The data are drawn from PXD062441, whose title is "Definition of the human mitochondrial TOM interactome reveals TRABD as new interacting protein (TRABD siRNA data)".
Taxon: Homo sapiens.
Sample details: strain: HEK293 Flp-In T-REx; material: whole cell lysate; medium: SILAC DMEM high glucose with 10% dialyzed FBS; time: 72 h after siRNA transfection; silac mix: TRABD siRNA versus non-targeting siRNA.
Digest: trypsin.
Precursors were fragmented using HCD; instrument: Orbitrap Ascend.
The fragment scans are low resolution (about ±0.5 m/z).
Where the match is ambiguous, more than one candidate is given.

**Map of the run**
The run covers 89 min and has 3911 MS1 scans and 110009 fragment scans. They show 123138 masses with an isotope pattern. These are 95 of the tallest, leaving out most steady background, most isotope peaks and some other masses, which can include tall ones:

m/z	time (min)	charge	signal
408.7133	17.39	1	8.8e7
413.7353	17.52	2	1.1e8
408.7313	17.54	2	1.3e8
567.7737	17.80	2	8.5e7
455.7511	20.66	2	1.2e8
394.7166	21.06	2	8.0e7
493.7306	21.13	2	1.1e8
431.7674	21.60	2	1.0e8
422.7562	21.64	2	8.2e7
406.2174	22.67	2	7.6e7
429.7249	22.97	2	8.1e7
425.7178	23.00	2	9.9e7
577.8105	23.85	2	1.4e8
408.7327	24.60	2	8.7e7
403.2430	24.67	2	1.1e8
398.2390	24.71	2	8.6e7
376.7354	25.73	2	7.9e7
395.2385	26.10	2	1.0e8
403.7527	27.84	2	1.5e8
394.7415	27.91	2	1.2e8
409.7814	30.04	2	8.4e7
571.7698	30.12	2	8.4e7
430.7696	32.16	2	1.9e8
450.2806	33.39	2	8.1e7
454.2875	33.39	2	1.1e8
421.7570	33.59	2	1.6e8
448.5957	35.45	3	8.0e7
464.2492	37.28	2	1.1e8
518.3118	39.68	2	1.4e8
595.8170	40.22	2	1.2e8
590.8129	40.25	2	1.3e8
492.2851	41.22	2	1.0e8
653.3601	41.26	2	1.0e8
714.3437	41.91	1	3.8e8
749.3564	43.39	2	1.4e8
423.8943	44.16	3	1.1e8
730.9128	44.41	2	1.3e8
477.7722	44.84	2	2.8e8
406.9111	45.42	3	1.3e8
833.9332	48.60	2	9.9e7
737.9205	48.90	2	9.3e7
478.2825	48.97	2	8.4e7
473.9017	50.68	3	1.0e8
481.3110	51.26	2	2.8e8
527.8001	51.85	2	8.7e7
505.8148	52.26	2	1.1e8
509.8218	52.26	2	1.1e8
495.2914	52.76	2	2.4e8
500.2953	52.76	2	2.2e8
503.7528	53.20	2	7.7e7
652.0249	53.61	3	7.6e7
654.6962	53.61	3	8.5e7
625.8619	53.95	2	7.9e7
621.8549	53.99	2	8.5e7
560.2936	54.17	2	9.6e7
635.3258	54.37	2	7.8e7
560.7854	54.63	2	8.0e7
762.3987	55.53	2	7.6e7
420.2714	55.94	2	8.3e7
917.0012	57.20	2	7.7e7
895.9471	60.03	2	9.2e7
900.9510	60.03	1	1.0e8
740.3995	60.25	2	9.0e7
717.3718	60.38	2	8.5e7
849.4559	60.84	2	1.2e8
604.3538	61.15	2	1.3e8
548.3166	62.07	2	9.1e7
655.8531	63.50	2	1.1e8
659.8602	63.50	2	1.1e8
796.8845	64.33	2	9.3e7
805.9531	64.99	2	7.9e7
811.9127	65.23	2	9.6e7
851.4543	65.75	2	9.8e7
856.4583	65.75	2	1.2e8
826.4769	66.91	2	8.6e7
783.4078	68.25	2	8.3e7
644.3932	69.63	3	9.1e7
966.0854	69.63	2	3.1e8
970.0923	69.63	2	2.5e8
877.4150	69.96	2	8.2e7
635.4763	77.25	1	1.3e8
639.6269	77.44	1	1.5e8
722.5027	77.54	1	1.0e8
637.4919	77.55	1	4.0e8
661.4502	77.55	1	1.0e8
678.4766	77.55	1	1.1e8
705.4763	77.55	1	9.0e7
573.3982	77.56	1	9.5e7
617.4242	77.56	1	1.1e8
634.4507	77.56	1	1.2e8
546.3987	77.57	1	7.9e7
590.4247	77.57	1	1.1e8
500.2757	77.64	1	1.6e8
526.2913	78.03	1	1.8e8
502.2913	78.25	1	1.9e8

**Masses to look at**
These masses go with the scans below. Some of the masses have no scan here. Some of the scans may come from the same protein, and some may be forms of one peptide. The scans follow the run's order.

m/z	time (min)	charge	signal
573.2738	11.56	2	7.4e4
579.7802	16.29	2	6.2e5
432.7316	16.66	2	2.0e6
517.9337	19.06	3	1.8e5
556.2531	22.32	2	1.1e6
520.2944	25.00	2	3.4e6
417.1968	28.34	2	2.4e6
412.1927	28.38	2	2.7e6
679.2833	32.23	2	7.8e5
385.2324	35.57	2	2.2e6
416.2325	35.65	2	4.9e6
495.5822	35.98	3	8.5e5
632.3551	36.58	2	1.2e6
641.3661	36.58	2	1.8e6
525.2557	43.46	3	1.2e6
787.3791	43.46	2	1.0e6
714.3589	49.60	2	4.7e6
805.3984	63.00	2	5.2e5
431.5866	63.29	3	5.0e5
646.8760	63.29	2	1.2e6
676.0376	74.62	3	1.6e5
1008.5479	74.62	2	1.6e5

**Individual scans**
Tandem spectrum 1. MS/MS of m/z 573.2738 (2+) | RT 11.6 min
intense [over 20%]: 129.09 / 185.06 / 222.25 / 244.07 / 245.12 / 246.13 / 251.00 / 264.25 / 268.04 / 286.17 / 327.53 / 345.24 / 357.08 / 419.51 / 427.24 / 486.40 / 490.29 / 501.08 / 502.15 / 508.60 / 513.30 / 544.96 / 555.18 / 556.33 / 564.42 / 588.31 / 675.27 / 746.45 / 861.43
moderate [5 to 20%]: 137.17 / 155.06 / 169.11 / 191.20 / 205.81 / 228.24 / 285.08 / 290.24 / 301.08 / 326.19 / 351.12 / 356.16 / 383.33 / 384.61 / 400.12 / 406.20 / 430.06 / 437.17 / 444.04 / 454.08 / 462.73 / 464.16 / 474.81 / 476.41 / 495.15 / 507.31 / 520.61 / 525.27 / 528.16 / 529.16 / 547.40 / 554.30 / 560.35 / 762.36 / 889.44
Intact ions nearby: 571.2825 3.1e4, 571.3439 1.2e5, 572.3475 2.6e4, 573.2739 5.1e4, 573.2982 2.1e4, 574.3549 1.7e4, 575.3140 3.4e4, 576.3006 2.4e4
Putative peptide: VGQDASSAGSTR[+10.0083]
Assignment confidence: 0.99
From: Ephrin-B2 (EFNB2, P52799)
Assigned peaks: 129.09: a2 | 185.06: y1 | 268.04: b3-NH3 | 285.08: b3 | 286.17: y2 | 356.16: y3-NH3 | 400.12: b4 | 430.06: y4 | 454.08: b5-NH3 | 501.08: y5 | 564.42: parent-H2O^2+ | 588.31: y6 | 675.27: y7 | 746.45: y8 | 861.43: y9

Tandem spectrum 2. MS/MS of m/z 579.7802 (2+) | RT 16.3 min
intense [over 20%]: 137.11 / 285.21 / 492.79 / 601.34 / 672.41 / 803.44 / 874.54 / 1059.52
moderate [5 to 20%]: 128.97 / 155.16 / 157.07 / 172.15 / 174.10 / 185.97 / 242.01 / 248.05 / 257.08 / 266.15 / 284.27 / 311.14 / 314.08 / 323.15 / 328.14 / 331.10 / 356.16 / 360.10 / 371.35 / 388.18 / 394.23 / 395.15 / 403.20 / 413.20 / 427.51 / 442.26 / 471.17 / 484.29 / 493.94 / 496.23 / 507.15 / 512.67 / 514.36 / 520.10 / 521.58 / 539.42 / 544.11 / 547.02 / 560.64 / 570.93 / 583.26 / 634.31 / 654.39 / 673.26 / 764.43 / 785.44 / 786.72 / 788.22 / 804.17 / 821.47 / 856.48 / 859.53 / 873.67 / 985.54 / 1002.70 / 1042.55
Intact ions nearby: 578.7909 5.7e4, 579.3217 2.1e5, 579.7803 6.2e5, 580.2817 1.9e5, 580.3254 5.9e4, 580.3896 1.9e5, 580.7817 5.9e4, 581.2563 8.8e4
Putative peptide: VGQAMASTEEK[+8.0142]
Assignment confidence: 0.99
From: Dolichyl-diphosphooligosaccharide--protein glycosyltransferase subunit STT3A (STT3A, P46977)
Assigned peaks: 137.11: y1-H2O | 155.16: y1 | 157.07: b2 | 257.08: a3 | 266.15: y2-H2O | 284.27: y2 | 285.21: b3 | 356.16: b4 | 413.20: y3 | 492.79: y9-H2O^2+ | 496.23: y4-H2O | 514.36: y4 | 570.93: parent-H2O^2+ | 583.26: y5-H2O | 601.34: y5 | 654.39: y6-H2O | 672.41: y6 | 673.26: y6 M+1 | 785.44: y7-H2O | 803.44: y7 | 856.48: y8-H2O | 874.54: y8 | 985.54: y9-NH3 | 1002.70: y9 | 1042.55: y10-NH3 | 1059.52: y10

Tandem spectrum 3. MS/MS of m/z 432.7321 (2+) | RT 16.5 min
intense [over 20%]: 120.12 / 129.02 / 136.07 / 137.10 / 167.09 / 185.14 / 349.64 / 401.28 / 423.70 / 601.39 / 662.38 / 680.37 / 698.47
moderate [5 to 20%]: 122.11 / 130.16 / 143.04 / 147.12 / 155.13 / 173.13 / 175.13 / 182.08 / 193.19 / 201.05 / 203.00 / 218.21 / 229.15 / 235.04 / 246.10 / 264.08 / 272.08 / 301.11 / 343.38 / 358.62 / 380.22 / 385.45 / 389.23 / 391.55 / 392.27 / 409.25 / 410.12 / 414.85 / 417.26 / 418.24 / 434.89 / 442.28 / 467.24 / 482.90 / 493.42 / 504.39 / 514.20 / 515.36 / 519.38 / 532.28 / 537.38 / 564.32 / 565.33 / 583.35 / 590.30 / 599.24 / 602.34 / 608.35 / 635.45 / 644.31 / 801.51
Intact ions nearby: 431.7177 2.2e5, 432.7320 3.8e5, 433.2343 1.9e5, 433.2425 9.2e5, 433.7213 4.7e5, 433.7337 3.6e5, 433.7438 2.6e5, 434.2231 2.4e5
Putative peptide: R[+10.0083]PPGFDR[+10.0083]
Assignment confidence: 0.99
From: Dolichyl-diphosphooligosaccharide--protein glycosyltransferase subunit STT3A (STT3A, P46977)
Assigned peaks: 120.12: immonium F | 167.09: y1-H2O | 185.14: y1 | 246.10: b2-H2O | 264.08: b2 | 349.64: y6^2+ | 401.28: b4-NH3 | 418.24: b4 | 423.70: parent-H2O^2+ | 504.39: y4 | 565.33: b5 | 583.35: y5-H2O | 601.39: y5 | 602.34: y5 M+1 | 662.38: b6-H2O | 680.37: b6 | 698.47: y6

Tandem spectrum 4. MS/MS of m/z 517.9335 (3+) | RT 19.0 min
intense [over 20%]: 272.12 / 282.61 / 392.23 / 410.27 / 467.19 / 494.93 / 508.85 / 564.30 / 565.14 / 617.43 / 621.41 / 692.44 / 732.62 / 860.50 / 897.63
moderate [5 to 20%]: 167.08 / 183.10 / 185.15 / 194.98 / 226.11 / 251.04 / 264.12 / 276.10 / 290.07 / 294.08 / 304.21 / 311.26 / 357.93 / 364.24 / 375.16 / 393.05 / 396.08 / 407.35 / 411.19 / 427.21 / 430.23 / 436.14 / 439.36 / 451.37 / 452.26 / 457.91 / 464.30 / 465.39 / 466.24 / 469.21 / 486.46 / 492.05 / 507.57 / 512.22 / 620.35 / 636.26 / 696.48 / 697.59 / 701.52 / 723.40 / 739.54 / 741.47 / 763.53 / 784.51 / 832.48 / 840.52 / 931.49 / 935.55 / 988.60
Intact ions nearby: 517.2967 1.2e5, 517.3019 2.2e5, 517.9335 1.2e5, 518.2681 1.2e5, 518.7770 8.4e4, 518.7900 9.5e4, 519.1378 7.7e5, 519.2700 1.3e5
Putative peptide: R[+10.0083]GPAPQDQAGPGGAPR[+10.0083]
Assignment confidence: 0.99
From: Putative lipid scramblase CLPTM1 (CLPTM1, O96005)
Assigned peaks: 185.15: y1 | 282.61: y6^2+ | 304.21: b3-NH3 | 311.26: y7^2+ | 392.23: b4 | 393.05: b4 M+1 | 410.27: y4 | 466.24: b9^2+ | 467.19: y5 | 494.93: b10^2+ | 512.22: parent-H2O^3+ | 564.30: y6 | 565.14: y6 M+1 | 617.43: b6 | 621.41: y7 | 692.44: y8 | 732.62: b7 | 860.50: b8 | 931.49: b9 | 935.55: y10 | 988.60: b10

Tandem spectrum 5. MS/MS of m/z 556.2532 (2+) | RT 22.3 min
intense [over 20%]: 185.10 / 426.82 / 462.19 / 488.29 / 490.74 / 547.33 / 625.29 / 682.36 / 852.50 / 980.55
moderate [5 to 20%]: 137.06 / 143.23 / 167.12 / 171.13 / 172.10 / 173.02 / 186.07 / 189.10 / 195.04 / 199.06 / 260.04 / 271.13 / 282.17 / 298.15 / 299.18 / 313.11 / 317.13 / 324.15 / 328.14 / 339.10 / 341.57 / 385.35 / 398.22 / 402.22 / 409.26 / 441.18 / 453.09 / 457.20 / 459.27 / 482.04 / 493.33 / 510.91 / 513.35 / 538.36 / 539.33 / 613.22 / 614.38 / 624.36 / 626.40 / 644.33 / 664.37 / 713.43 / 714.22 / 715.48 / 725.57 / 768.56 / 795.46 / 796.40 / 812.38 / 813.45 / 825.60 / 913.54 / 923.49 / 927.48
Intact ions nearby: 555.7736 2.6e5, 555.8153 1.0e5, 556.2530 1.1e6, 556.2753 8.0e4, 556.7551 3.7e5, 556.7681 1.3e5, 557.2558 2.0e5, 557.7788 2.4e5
Putative peptide: MGAGLGHGMDR[+10.0083]
Assignment confidence: 0.99
From: Heterogeneous nuclear ribonucleoprotein M (HNRNPM, P52272)
Assigned peaks: 167.12: y1-H2O | 171.13: b2-H2O | 185.10: y1 | 189.10: b2 | 260.04: b3 | 282.17: y2-H2O | 313.11: y5^2+ or b7^2+ | 317.13: b4 | 341.57: y6^2+ or b8^2+ | 398.22: y7^2+ | 426.82: y8^2+ | 459.27: a6 | 462.19: y9^2+ | 488.29: y4 | 490.74: y10^2+ | 547.33: parent-H2O^2+ | 624.36: b7 | 625.29: y5 | 626.40: y5 M+1 | 682.36: y6 | 795.46: y7 | 796.40: y7 M+1 | 812.38: b9 | 852.50: y8 | 923.49: y9 | 927.48: b10 | 980.55: y10

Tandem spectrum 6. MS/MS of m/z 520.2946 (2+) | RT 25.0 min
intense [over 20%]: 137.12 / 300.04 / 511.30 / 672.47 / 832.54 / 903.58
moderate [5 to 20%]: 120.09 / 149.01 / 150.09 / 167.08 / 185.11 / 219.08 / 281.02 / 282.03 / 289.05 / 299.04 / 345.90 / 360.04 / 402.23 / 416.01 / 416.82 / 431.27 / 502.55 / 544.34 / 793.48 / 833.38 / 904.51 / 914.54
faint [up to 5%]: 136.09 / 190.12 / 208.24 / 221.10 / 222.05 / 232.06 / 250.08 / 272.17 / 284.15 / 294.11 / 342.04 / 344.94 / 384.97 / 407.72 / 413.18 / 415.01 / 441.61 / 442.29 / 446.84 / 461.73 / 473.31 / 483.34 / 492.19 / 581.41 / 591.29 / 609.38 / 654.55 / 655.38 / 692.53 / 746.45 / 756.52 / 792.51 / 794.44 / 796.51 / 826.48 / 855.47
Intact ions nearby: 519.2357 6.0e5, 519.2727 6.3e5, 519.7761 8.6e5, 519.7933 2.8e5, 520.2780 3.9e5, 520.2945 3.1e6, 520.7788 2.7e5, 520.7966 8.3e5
Putative peptide: K[+8.0142]AC[+57.0215]QIFVR[+10.0083]
Assignment confidence: 0.99
From: Heterogeneous nuclear ribonucleoprotein M (HNRNPM, P52272)
Assigned peaks: 120.09: immonium F | 185.11: y1 | 190.12: b2-H2O | 208.24: b2 | 284.15: y2 | 431.27: y3 | 511.30: parent-H2O^2+ | 544.34: y4 | 581.41: a5 | 591.29: b5-H2O | 609.38: b5 | 672.47: y5 | 756.52: b6 | 832.54: y6 | 833.38: y6 M+1 | 855.47: b7 | 903.58: y7 | 904.51: y7 M+1

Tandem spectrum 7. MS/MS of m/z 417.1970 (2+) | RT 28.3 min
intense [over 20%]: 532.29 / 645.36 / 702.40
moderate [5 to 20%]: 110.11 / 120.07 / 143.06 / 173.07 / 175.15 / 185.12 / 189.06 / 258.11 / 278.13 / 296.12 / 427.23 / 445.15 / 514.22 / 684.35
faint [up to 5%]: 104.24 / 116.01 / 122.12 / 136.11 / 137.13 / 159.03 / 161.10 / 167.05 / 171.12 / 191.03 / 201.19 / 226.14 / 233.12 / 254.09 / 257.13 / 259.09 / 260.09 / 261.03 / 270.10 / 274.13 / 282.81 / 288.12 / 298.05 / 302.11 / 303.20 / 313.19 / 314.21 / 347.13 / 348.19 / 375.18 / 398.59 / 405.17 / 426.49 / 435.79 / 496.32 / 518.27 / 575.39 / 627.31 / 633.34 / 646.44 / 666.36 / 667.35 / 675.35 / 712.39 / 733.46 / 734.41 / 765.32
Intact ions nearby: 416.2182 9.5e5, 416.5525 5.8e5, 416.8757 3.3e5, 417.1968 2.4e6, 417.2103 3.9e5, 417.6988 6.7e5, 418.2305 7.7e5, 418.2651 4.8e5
Putative peptide: MGLSMER[+10.0083]
Assignment confidence: 0.99
From: Heterogeneous nuclear ribonucleoprotein M (HNRNPM, P52272)
Assigned peaks: 161.10: a2 | 171.12: b2-H2O | 185.12: y1 | 189.06: b2 | 274.13: a3 | 302.11: b3 | 314.21: y2 | 427.23: y3-H2O | 445.15: y3 | 514.22: y4-H2O | 532.29: y4 | 627.31: y5-H2O | 645.36: y5 | 646.44: y5 M+1 | 684.35: y6-H2O | 702.40: y6

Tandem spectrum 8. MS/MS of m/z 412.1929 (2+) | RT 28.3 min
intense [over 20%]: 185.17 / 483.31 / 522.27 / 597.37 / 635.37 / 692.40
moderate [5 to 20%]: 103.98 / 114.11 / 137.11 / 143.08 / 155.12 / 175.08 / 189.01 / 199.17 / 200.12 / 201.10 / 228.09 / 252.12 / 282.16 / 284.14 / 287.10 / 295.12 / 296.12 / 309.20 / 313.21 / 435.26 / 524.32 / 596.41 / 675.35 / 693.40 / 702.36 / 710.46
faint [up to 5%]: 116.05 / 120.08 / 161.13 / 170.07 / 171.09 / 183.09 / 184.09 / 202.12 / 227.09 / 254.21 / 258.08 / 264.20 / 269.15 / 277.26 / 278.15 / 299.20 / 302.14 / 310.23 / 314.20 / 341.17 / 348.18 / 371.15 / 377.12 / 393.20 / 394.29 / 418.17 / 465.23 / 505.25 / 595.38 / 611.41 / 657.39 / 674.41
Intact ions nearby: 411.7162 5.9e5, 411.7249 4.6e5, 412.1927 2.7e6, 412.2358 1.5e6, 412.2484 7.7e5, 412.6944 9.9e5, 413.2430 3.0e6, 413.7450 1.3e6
Against scan 7, the neutral mass is about 10.01 Da lighter. The peaks in common include scan 7's b2 and b3. Moved by the same mass: scan 7's y1 to 175.08, y3 to 435.26, y4 to 522.27, y5 to 635.37, y6 to 692.40.
Putative peptide: MGLSMER
Assignment confidence: 0.99
From: Heterogeneous nuclear ribonucleoprotein M (HNRNPM, P52272)
Assigned peaks: 161.13: a2 | 171.09: b2-H2O | 175.08: y1 | 189.01: b2 | 284.14: b3-H2O | 302.14: b3 | 309.20: y5-H2O^2+ | 371.15: b4-H2O | 418.17: y3-NH3 | 435.26: y3 | 505.25: y4-NH3 | 522.27: y4 | 635.37: y5 | 674.41: y6-H2O | 675.35: y6-NH3 | 692.40: y6 | 693.40: y6 M+1

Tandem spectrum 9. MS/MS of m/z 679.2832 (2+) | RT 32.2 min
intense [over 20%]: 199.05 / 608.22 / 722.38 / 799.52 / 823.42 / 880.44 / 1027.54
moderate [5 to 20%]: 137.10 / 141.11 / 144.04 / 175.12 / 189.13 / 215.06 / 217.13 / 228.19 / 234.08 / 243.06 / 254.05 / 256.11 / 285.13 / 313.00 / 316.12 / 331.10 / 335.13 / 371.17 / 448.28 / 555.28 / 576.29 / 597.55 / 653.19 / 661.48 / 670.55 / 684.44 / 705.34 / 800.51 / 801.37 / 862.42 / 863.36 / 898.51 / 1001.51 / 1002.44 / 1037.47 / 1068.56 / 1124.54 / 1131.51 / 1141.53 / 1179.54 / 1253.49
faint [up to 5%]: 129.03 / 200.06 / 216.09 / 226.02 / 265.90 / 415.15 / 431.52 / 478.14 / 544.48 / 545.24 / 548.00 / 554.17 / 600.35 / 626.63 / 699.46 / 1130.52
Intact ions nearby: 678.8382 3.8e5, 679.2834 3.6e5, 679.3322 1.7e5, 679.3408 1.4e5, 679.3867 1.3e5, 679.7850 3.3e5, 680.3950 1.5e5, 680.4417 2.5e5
Putative peptide: DTNFGTNC[+57.0215]IC[+57.0215]R
Assignment confidence: 0.99
From: Protein BUD31 homolog (BUD31, P41223)
Assigned peaks: 175.12: y1 | 189.13: a2 | 199.05: b2-H2O | 217.13: b2 | 331.10: b3 | 335.13: y2 | 448.28: y3 | 478.14: b4 | 608.22: y4 | 705.34: y5-NH3 | 722.38: y5 | 823.42: y6 | 862.42: y7-H2O | 880.44: y7 | 1027.54: y8 | 1124.54: y9-NH3 | 1141.53: y9

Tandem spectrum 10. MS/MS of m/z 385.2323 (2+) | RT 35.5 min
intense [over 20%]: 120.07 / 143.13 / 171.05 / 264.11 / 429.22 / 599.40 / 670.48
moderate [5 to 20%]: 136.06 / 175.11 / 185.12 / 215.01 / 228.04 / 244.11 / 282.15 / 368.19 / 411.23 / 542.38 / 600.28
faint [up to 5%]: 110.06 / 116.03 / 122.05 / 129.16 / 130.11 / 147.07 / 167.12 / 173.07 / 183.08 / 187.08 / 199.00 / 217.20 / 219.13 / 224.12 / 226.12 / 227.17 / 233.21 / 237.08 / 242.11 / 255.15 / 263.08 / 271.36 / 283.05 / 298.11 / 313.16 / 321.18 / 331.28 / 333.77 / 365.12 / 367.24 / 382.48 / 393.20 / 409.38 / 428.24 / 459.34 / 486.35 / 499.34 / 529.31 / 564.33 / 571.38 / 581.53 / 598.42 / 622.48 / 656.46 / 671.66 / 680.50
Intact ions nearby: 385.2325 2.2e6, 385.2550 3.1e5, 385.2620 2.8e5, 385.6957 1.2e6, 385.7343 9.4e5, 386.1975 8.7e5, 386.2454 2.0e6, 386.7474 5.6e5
Putative peptide: VAGIFPR[+10.0083]
Assignment confidence: 0.99
From: Putative lipid scramblase CLPTM1 (CLPTM1, O96005)
Assigned peaks: 120.07: immonium F | 143.13: a2 | 167.12: y1-H2O | 171.05: b2 | 185.12: y1 | 228.04: b3 | 264.11: y2-H2O | 282.15: y2 | 411.23: y3-H2O | 429.22: y3 | 542.38: y4 | 599.40: y5 | 600.28: y5 M+1 | 670.48: y6 | 671.66: y6 M+1

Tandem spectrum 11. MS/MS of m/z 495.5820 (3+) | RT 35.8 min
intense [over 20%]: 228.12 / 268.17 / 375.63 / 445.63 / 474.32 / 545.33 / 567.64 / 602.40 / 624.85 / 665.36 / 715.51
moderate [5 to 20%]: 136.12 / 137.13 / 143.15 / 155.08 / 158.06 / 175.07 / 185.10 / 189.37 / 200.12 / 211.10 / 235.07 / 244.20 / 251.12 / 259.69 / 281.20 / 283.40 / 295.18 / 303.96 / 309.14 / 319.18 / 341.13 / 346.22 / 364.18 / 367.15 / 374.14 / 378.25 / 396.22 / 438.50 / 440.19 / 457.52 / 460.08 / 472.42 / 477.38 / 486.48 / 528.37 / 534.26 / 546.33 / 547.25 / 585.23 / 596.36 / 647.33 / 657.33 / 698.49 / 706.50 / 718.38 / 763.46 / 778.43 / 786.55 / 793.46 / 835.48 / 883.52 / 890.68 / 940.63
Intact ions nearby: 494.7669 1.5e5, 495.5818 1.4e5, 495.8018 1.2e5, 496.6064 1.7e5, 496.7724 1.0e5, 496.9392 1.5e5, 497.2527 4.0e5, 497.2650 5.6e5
Putative peptide: [+57.0215]-MGPAMGPALGAGIER
Assignment confidence: 0.40
Also possible: M[+57.0215]GPAMGPALGAGIER [0.15]; MGPAM[+57.0215]GPALGAGIER [0.05]
Too few site-determining ions to place the modification firmly.
From: Heterogeneous nuclear ribonucleoprotein M (HNRNPM, P52272), if the peptide is right
Assigned peaks (best match): 175.07: y1 | 228.12: b2-H2O | 396.22: b4-H2O | 474.32: y4 | 528.37: y5-NH3 | 545.33: b5 or y5 | 602.40: y6 | 698.49: y7-NH3 | 715.51: y7 | 786.55: y8 | 883.52: b9 or y9 | 940.63: y10

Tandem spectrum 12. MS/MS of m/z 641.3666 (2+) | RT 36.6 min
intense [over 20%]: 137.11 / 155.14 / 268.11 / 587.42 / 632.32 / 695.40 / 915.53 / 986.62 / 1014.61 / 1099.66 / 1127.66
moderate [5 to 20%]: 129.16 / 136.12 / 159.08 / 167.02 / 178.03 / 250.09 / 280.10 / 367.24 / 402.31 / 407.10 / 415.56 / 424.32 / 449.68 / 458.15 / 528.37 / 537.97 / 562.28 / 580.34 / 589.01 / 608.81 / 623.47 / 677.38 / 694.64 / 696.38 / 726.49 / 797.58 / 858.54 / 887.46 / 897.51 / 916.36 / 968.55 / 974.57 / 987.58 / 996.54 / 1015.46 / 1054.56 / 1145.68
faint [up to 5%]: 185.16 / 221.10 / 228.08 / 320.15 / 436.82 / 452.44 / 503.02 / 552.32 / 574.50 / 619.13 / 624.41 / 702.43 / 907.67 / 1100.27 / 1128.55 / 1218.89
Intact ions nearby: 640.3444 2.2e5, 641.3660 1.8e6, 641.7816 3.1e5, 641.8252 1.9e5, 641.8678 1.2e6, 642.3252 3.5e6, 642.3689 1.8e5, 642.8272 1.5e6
Putative peptide: R[+10.0083]TIAQDYGVLK[+8.0142]
Assignment confidence: 0.99
From: Peroxiredoxin-1 (PRDX1, Q06830)
Assigned peaks: 136.12: immonium Y | 137.11: y1-H2O | 155.14: y1 | 250.09: b2-H2O | 268.11: b2 or y2 | 367.24: y3 | 424.32: y4 | 452.44: b4 | 562.28: b5-H2O | 580.34: b5 | 587.42: y5 | 632.32: parent-H2O^2+ | 677.38: b6-H2O | 695.40: b6 | 696.38: b6 M+1 | 702.43: y6 | 858.54: b7 | 887.46: a8 | 897.51: b8-H2O | 915.53: b8 | 916.36: b8 M+1 | 1014.61: y9 | 1015.46: y9 M+1 | 1099.66: a10 | 1127.66: b10 | 1128.55: b10 M+1

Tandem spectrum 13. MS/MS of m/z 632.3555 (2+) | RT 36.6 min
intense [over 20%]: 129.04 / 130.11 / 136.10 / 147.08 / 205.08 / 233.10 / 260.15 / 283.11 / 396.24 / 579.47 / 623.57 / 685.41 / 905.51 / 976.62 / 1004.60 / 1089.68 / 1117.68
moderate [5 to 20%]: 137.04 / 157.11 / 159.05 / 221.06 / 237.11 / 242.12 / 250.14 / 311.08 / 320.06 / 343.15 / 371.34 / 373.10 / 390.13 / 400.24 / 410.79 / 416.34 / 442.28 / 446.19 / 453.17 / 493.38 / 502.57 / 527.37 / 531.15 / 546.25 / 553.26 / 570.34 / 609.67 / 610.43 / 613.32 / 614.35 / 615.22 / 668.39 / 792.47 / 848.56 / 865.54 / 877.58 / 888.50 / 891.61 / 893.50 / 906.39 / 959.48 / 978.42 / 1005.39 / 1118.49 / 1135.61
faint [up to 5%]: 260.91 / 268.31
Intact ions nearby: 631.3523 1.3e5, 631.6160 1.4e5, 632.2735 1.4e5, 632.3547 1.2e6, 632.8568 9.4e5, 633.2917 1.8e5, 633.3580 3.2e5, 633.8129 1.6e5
Putative peptide: RTIAQDYGVLK
Assignment confidence: 0.99
From: Peroxiredoxin-1 (PRDX1, Q06830)
Assigned peaks: 129.04: a1 or y1-H2O | 136.10: immonium Y | 147.08: y1 | 260.15: y2 | 371.34: b3 | 416.34: y4 | 442.28: b4 | 570.34: b5 | 579.47: y5 | 623.57: parent-H2O^2+ | 668.39: b6-NH3 | 685.41: b6 | 848.56: b7 | 877.58: a8 | 888.50: b8-NH3 | 893.50: y8 | 905.51: b8 | 906.39: b8 M+1 | 1004.60: b9 | 1089.68: a10 or y10-H2O | 1117.68: b10 | 1118.49: b10 M+1

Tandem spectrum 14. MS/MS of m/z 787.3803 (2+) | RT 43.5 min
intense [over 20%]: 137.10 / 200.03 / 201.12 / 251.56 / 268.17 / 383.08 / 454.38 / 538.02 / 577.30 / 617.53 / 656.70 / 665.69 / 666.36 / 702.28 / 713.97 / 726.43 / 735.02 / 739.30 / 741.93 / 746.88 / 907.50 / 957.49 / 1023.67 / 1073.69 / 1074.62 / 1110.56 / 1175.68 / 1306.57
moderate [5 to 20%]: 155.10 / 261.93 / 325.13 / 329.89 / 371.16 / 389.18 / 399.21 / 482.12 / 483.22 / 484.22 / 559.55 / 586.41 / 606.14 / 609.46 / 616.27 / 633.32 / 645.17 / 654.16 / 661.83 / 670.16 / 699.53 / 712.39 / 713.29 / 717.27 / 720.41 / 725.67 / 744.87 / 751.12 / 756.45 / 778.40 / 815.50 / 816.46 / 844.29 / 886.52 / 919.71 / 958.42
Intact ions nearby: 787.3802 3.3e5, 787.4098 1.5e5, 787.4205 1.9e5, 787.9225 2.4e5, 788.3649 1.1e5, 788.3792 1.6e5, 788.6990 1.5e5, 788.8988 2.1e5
Putative peptide: FNEC[+57.0215]GHVLYADIK[+8.0142]
Assignment confidence: 0.99
From: Heterogeneous nuclear ribonucleoprotein M (HNRNPM, P52272)
Assigned peaks: 137.10: y1-H2O | 155.10: y1 | 261.93: b2 | 268.17: y2 | 383.08: y3 | 454.38: y4 | 617.53: y5 | 656.70: y11^2+ | 712.39: y6-H2O | 713.97: y12^2+ | 778.40: parent-H2O^2+ | 844.29: b7 | 957.49: b8 | 958.42: b8 M+1 | 1023.67: y9 | 1306.57: b11

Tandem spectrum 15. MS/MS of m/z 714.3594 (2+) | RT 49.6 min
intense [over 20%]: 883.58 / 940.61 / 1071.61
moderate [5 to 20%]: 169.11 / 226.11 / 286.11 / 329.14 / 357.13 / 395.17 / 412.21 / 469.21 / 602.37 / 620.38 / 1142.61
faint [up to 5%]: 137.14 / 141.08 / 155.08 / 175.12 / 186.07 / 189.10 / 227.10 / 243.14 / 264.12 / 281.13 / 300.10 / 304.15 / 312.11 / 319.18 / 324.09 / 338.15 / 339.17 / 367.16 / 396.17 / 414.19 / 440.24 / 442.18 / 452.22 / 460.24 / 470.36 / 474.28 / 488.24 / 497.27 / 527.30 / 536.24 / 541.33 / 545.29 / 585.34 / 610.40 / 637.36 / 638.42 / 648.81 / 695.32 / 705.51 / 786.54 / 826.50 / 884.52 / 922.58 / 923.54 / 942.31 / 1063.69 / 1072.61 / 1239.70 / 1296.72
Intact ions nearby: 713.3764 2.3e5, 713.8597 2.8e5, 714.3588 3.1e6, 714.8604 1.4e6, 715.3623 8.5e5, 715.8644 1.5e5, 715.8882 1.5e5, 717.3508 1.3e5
Putative peptide: MGPAMGPALGAGIER
Assignment confidence: 0.99
From: Heterogeneous nuclear ribonucleoprotein M (HNRNPM, P52272)
Assigned peaks: 175.12: y1 | 286.11: b3 | 329.14: a4 | 357.13: b4 | 474.28: y4 | 488.24: b5 | 602.37: y6 | 620.38: y13^2+ | 648.81: y14^2+ | 786.54: y8 | 883.58: y9 | 884.52: y9 M+1 | 922.58: y10-H2O | 923.54: y10-NH3 | 940.61: y10 | 1071.61: y11 | 1072.61: y11 M+1 | 1142.61: y12 | 1239.70: y13

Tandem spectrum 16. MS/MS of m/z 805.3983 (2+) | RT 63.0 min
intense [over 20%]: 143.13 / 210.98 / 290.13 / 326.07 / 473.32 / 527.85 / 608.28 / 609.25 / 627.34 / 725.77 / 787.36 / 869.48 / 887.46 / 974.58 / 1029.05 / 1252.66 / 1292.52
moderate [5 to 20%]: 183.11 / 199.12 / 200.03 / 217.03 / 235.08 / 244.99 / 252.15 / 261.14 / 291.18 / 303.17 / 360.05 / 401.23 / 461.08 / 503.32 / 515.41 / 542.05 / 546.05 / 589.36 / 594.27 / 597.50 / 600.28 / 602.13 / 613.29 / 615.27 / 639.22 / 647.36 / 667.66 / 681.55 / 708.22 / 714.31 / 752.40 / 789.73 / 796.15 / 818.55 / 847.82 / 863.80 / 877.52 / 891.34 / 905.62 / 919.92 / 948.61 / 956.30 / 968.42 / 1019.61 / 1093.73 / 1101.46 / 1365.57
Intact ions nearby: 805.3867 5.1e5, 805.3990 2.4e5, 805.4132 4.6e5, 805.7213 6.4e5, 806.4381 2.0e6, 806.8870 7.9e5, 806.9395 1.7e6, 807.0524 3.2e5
Putative peptide: FPIDYPYSPPTFR[+10.0083]
Assignment confidence: 0.99
From: Ubiquitin-conjugating enzyme E2 R2 (UBE2R2, Q712K3)
Assigned peaks: 473.32: b4 | 608.28: a5 | 627.34: y5 | 714.31: y6 | 877.52: y7 | 974.58: y8 | 1252.66: y10

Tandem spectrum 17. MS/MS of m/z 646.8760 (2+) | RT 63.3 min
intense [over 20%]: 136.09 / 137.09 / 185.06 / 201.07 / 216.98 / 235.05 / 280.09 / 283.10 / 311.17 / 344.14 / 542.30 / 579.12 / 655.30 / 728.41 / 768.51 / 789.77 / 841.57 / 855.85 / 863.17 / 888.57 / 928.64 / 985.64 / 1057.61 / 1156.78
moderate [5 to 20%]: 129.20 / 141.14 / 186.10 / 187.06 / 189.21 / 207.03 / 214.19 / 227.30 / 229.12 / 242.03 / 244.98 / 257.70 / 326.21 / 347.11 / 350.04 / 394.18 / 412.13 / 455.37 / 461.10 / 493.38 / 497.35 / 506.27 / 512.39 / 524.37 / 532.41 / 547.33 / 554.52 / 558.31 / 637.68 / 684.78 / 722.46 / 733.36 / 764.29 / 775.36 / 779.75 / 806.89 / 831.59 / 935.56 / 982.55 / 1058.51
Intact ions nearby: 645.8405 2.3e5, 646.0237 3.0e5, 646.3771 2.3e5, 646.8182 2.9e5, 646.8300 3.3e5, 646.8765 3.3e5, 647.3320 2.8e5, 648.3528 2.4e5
Putative peptide: K[+8.0142]VESLWPIFR[+10.0083]
Assignment confidence: 0.99
From: Protein BUD31 homolog (BUD31, P41223)
Assigned peaks: 185.06: y1 | 347.11: b3-H2O | 524.37: y4-H2O | 542.30: y4 | 547.33: b5-H2O | 579.12: y9^2+ | 728.41: y5 | 733.36: b6-H2O | 841.57: y6 | 928.64: y7 | 1057.61: y8 | 1058.51: y8 M+1 | 1156.78: y9

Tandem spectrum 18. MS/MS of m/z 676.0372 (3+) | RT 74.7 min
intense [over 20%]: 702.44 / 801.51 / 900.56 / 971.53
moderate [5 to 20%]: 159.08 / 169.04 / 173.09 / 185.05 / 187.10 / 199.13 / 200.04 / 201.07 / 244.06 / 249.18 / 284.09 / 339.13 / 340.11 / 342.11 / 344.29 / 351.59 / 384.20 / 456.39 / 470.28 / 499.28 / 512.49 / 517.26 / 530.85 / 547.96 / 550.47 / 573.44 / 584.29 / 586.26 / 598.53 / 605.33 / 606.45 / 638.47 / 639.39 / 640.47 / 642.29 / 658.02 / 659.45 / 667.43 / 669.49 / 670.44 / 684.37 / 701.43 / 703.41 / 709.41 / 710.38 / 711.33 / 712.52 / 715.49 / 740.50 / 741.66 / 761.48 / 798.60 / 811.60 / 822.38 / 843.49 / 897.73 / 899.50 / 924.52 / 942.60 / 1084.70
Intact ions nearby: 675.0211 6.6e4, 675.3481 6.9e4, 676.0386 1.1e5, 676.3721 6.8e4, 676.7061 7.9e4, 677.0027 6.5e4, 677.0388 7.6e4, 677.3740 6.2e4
Putative peptide: DAGAGLLAAAMIAVVPGYISR[+10.0083]
Assignment confidence: 0.99
From: Dolichyl-diphosphooligosaccharide--protein glycosyltransferase subunit STT3A (STT3A, P46977)
Assigned peaks: 159.08: a2 | 185.05: y1 | 187.10: b2 | 244.06: b3 | 605.33: y5 | 669.49: b8 | 684.37: y6-H2O | 702.44: y6 | 703.41: y6 M+1 | 801.51: y7 | 900.56: y8 | 924.52: b11-H2O | 942.60: b11 | 971.53: y9 | 1084.70: y10

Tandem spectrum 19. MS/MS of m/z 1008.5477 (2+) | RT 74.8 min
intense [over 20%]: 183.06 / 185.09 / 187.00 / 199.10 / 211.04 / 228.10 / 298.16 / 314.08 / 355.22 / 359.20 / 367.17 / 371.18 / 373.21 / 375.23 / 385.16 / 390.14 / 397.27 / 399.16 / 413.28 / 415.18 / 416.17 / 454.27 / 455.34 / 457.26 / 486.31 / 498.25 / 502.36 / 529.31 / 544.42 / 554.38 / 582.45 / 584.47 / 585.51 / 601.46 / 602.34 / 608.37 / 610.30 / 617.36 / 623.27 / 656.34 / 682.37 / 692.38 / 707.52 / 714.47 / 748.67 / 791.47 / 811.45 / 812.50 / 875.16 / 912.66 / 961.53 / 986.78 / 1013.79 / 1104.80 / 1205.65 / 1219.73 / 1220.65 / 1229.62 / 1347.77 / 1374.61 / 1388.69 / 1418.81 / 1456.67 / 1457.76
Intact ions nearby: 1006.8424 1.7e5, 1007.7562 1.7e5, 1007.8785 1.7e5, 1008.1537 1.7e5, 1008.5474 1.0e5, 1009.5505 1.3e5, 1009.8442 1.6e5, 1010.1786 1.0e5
Relative to scan 18, this peptide measures about 10.01 Da lighter. Shared peaks include that scan's b2. Shifted by that mass: that scan's y6 to 692.38, y7 to 791.47, y9 to 961.53.
Putative peptide: DAGAGLLAAAMIAVVPGYISR
Assignment confidence: 0.90
From: Dolichyl-diphosphooligosaccharide--protein glycosyltransferase subunit STT3A (STT3A, P46977)
Assigned peaks: 187.00: b2 | 375.23: y3 | 692.38: y6 | 791.47: y7 | 811.45: b10 | 812.50: b10 M+1 | 961.53: y9 | 1205.65: y11 | 1347.77: y13 | 1418.81: y14

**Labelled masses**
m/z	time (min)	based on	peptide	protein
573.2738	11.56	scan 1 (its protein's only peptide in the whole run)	VGQDASSAGSTR[+10.0083]	EFNB2 (rests on one peptide)
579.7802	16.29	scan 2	VGQAMASTEEK[+8.0142]	STT3A
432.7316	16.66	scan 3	R[+10.0083]PPGFDR[+10.0083]	STT3A
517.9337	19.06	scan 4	R[+10.0083]GPAPQDQAGPGGAPR[+10.0083]	CLPTM1
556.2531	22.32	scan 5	MGAGLGHGMDR[+10.0083]	HNRNPM
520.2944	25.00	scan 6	K[+8.0142]AC[+57.0215]QIFVR[+10.0083]	HNRNPM
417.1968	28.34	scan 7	MGLSMER[+10.0083]	HNRNPM
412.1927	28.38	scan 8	MGLSMER	HNRNPM
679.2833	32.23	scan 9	DTNFGTNC[+57.0215]IC[+57.0215]R	BUD31
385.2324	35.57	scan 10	VAGIFPR[+10.0083]	CLPTM1
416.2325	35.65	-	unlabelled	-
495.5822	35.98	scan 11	[+57.0215]-MGPAMGPALGAGIER (only a guess)	HNRNPM, if the peptide is right
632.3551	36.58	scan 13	RTIAQDYGVLK	PRDX1
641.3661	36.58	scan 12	R[+10.0083]TIAQDYGVLK[+8.0142]	PRDX1
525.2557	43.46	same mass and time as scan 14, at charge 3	FNEC[+57.0215]GHVLYADIK[+8.0142]	HNRNPM
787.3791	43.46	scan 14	FNEC[+57.0215]GHVLYADIK[+8.0142]	HNRNPM
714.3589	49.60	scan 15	MGPAMGPALGAGIER	HNRNPM
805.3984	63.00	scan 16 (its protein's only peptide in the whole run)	FPIDYPYSPPTFR[+10.0083]	UBE2R2 (rests on one peptide)
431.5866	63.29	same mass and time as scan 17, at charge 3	K[+8.0142]VESLWPIFR[+10.0083]	BUD31
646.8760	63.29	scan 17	K[+8.0142]VESLWPIFR[+10.0083]	BUD31
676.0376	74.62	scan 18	DAGAGLLAAAMIAVVPGYISR[+10.0083]	STT3A
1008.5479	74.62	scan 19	DAGAGLLAAAMIAVVPGYISR	STT3A

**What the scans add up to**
- Scans 2, 3, 18 and 19: 3 peptides of Dolichyl-diphosphooligosaccharide--protein glycosyltransferase subunit STT3A (STT3A, P46977). These scans cover residues 140-160, 555-565 and 656-662 of its 705 residues.
- Scans 4 and 10: 2 peptides of Putative lipid scramblase CLPTM1 (CLPTM1, O96005). These scans cover residues 75-90 and 448-454 of its 669 residues.
- Scans 5, 6, 7, 8, 14 and 15: 5 peptides of Heterogeneous nuclear ribonucleoprotein M (HNRNPM, P52272). These scans cover residues 419-429, 525-531, 592-606, 651-658 and 673-685 of its 730 residues. Scan 11 may belong here too.
- Scans 9 and 17: 2 peptides of Protein BUD31 homolog (BUD31, P41223). These scans cover residues 42-51 and 110-120 of its 144 residues.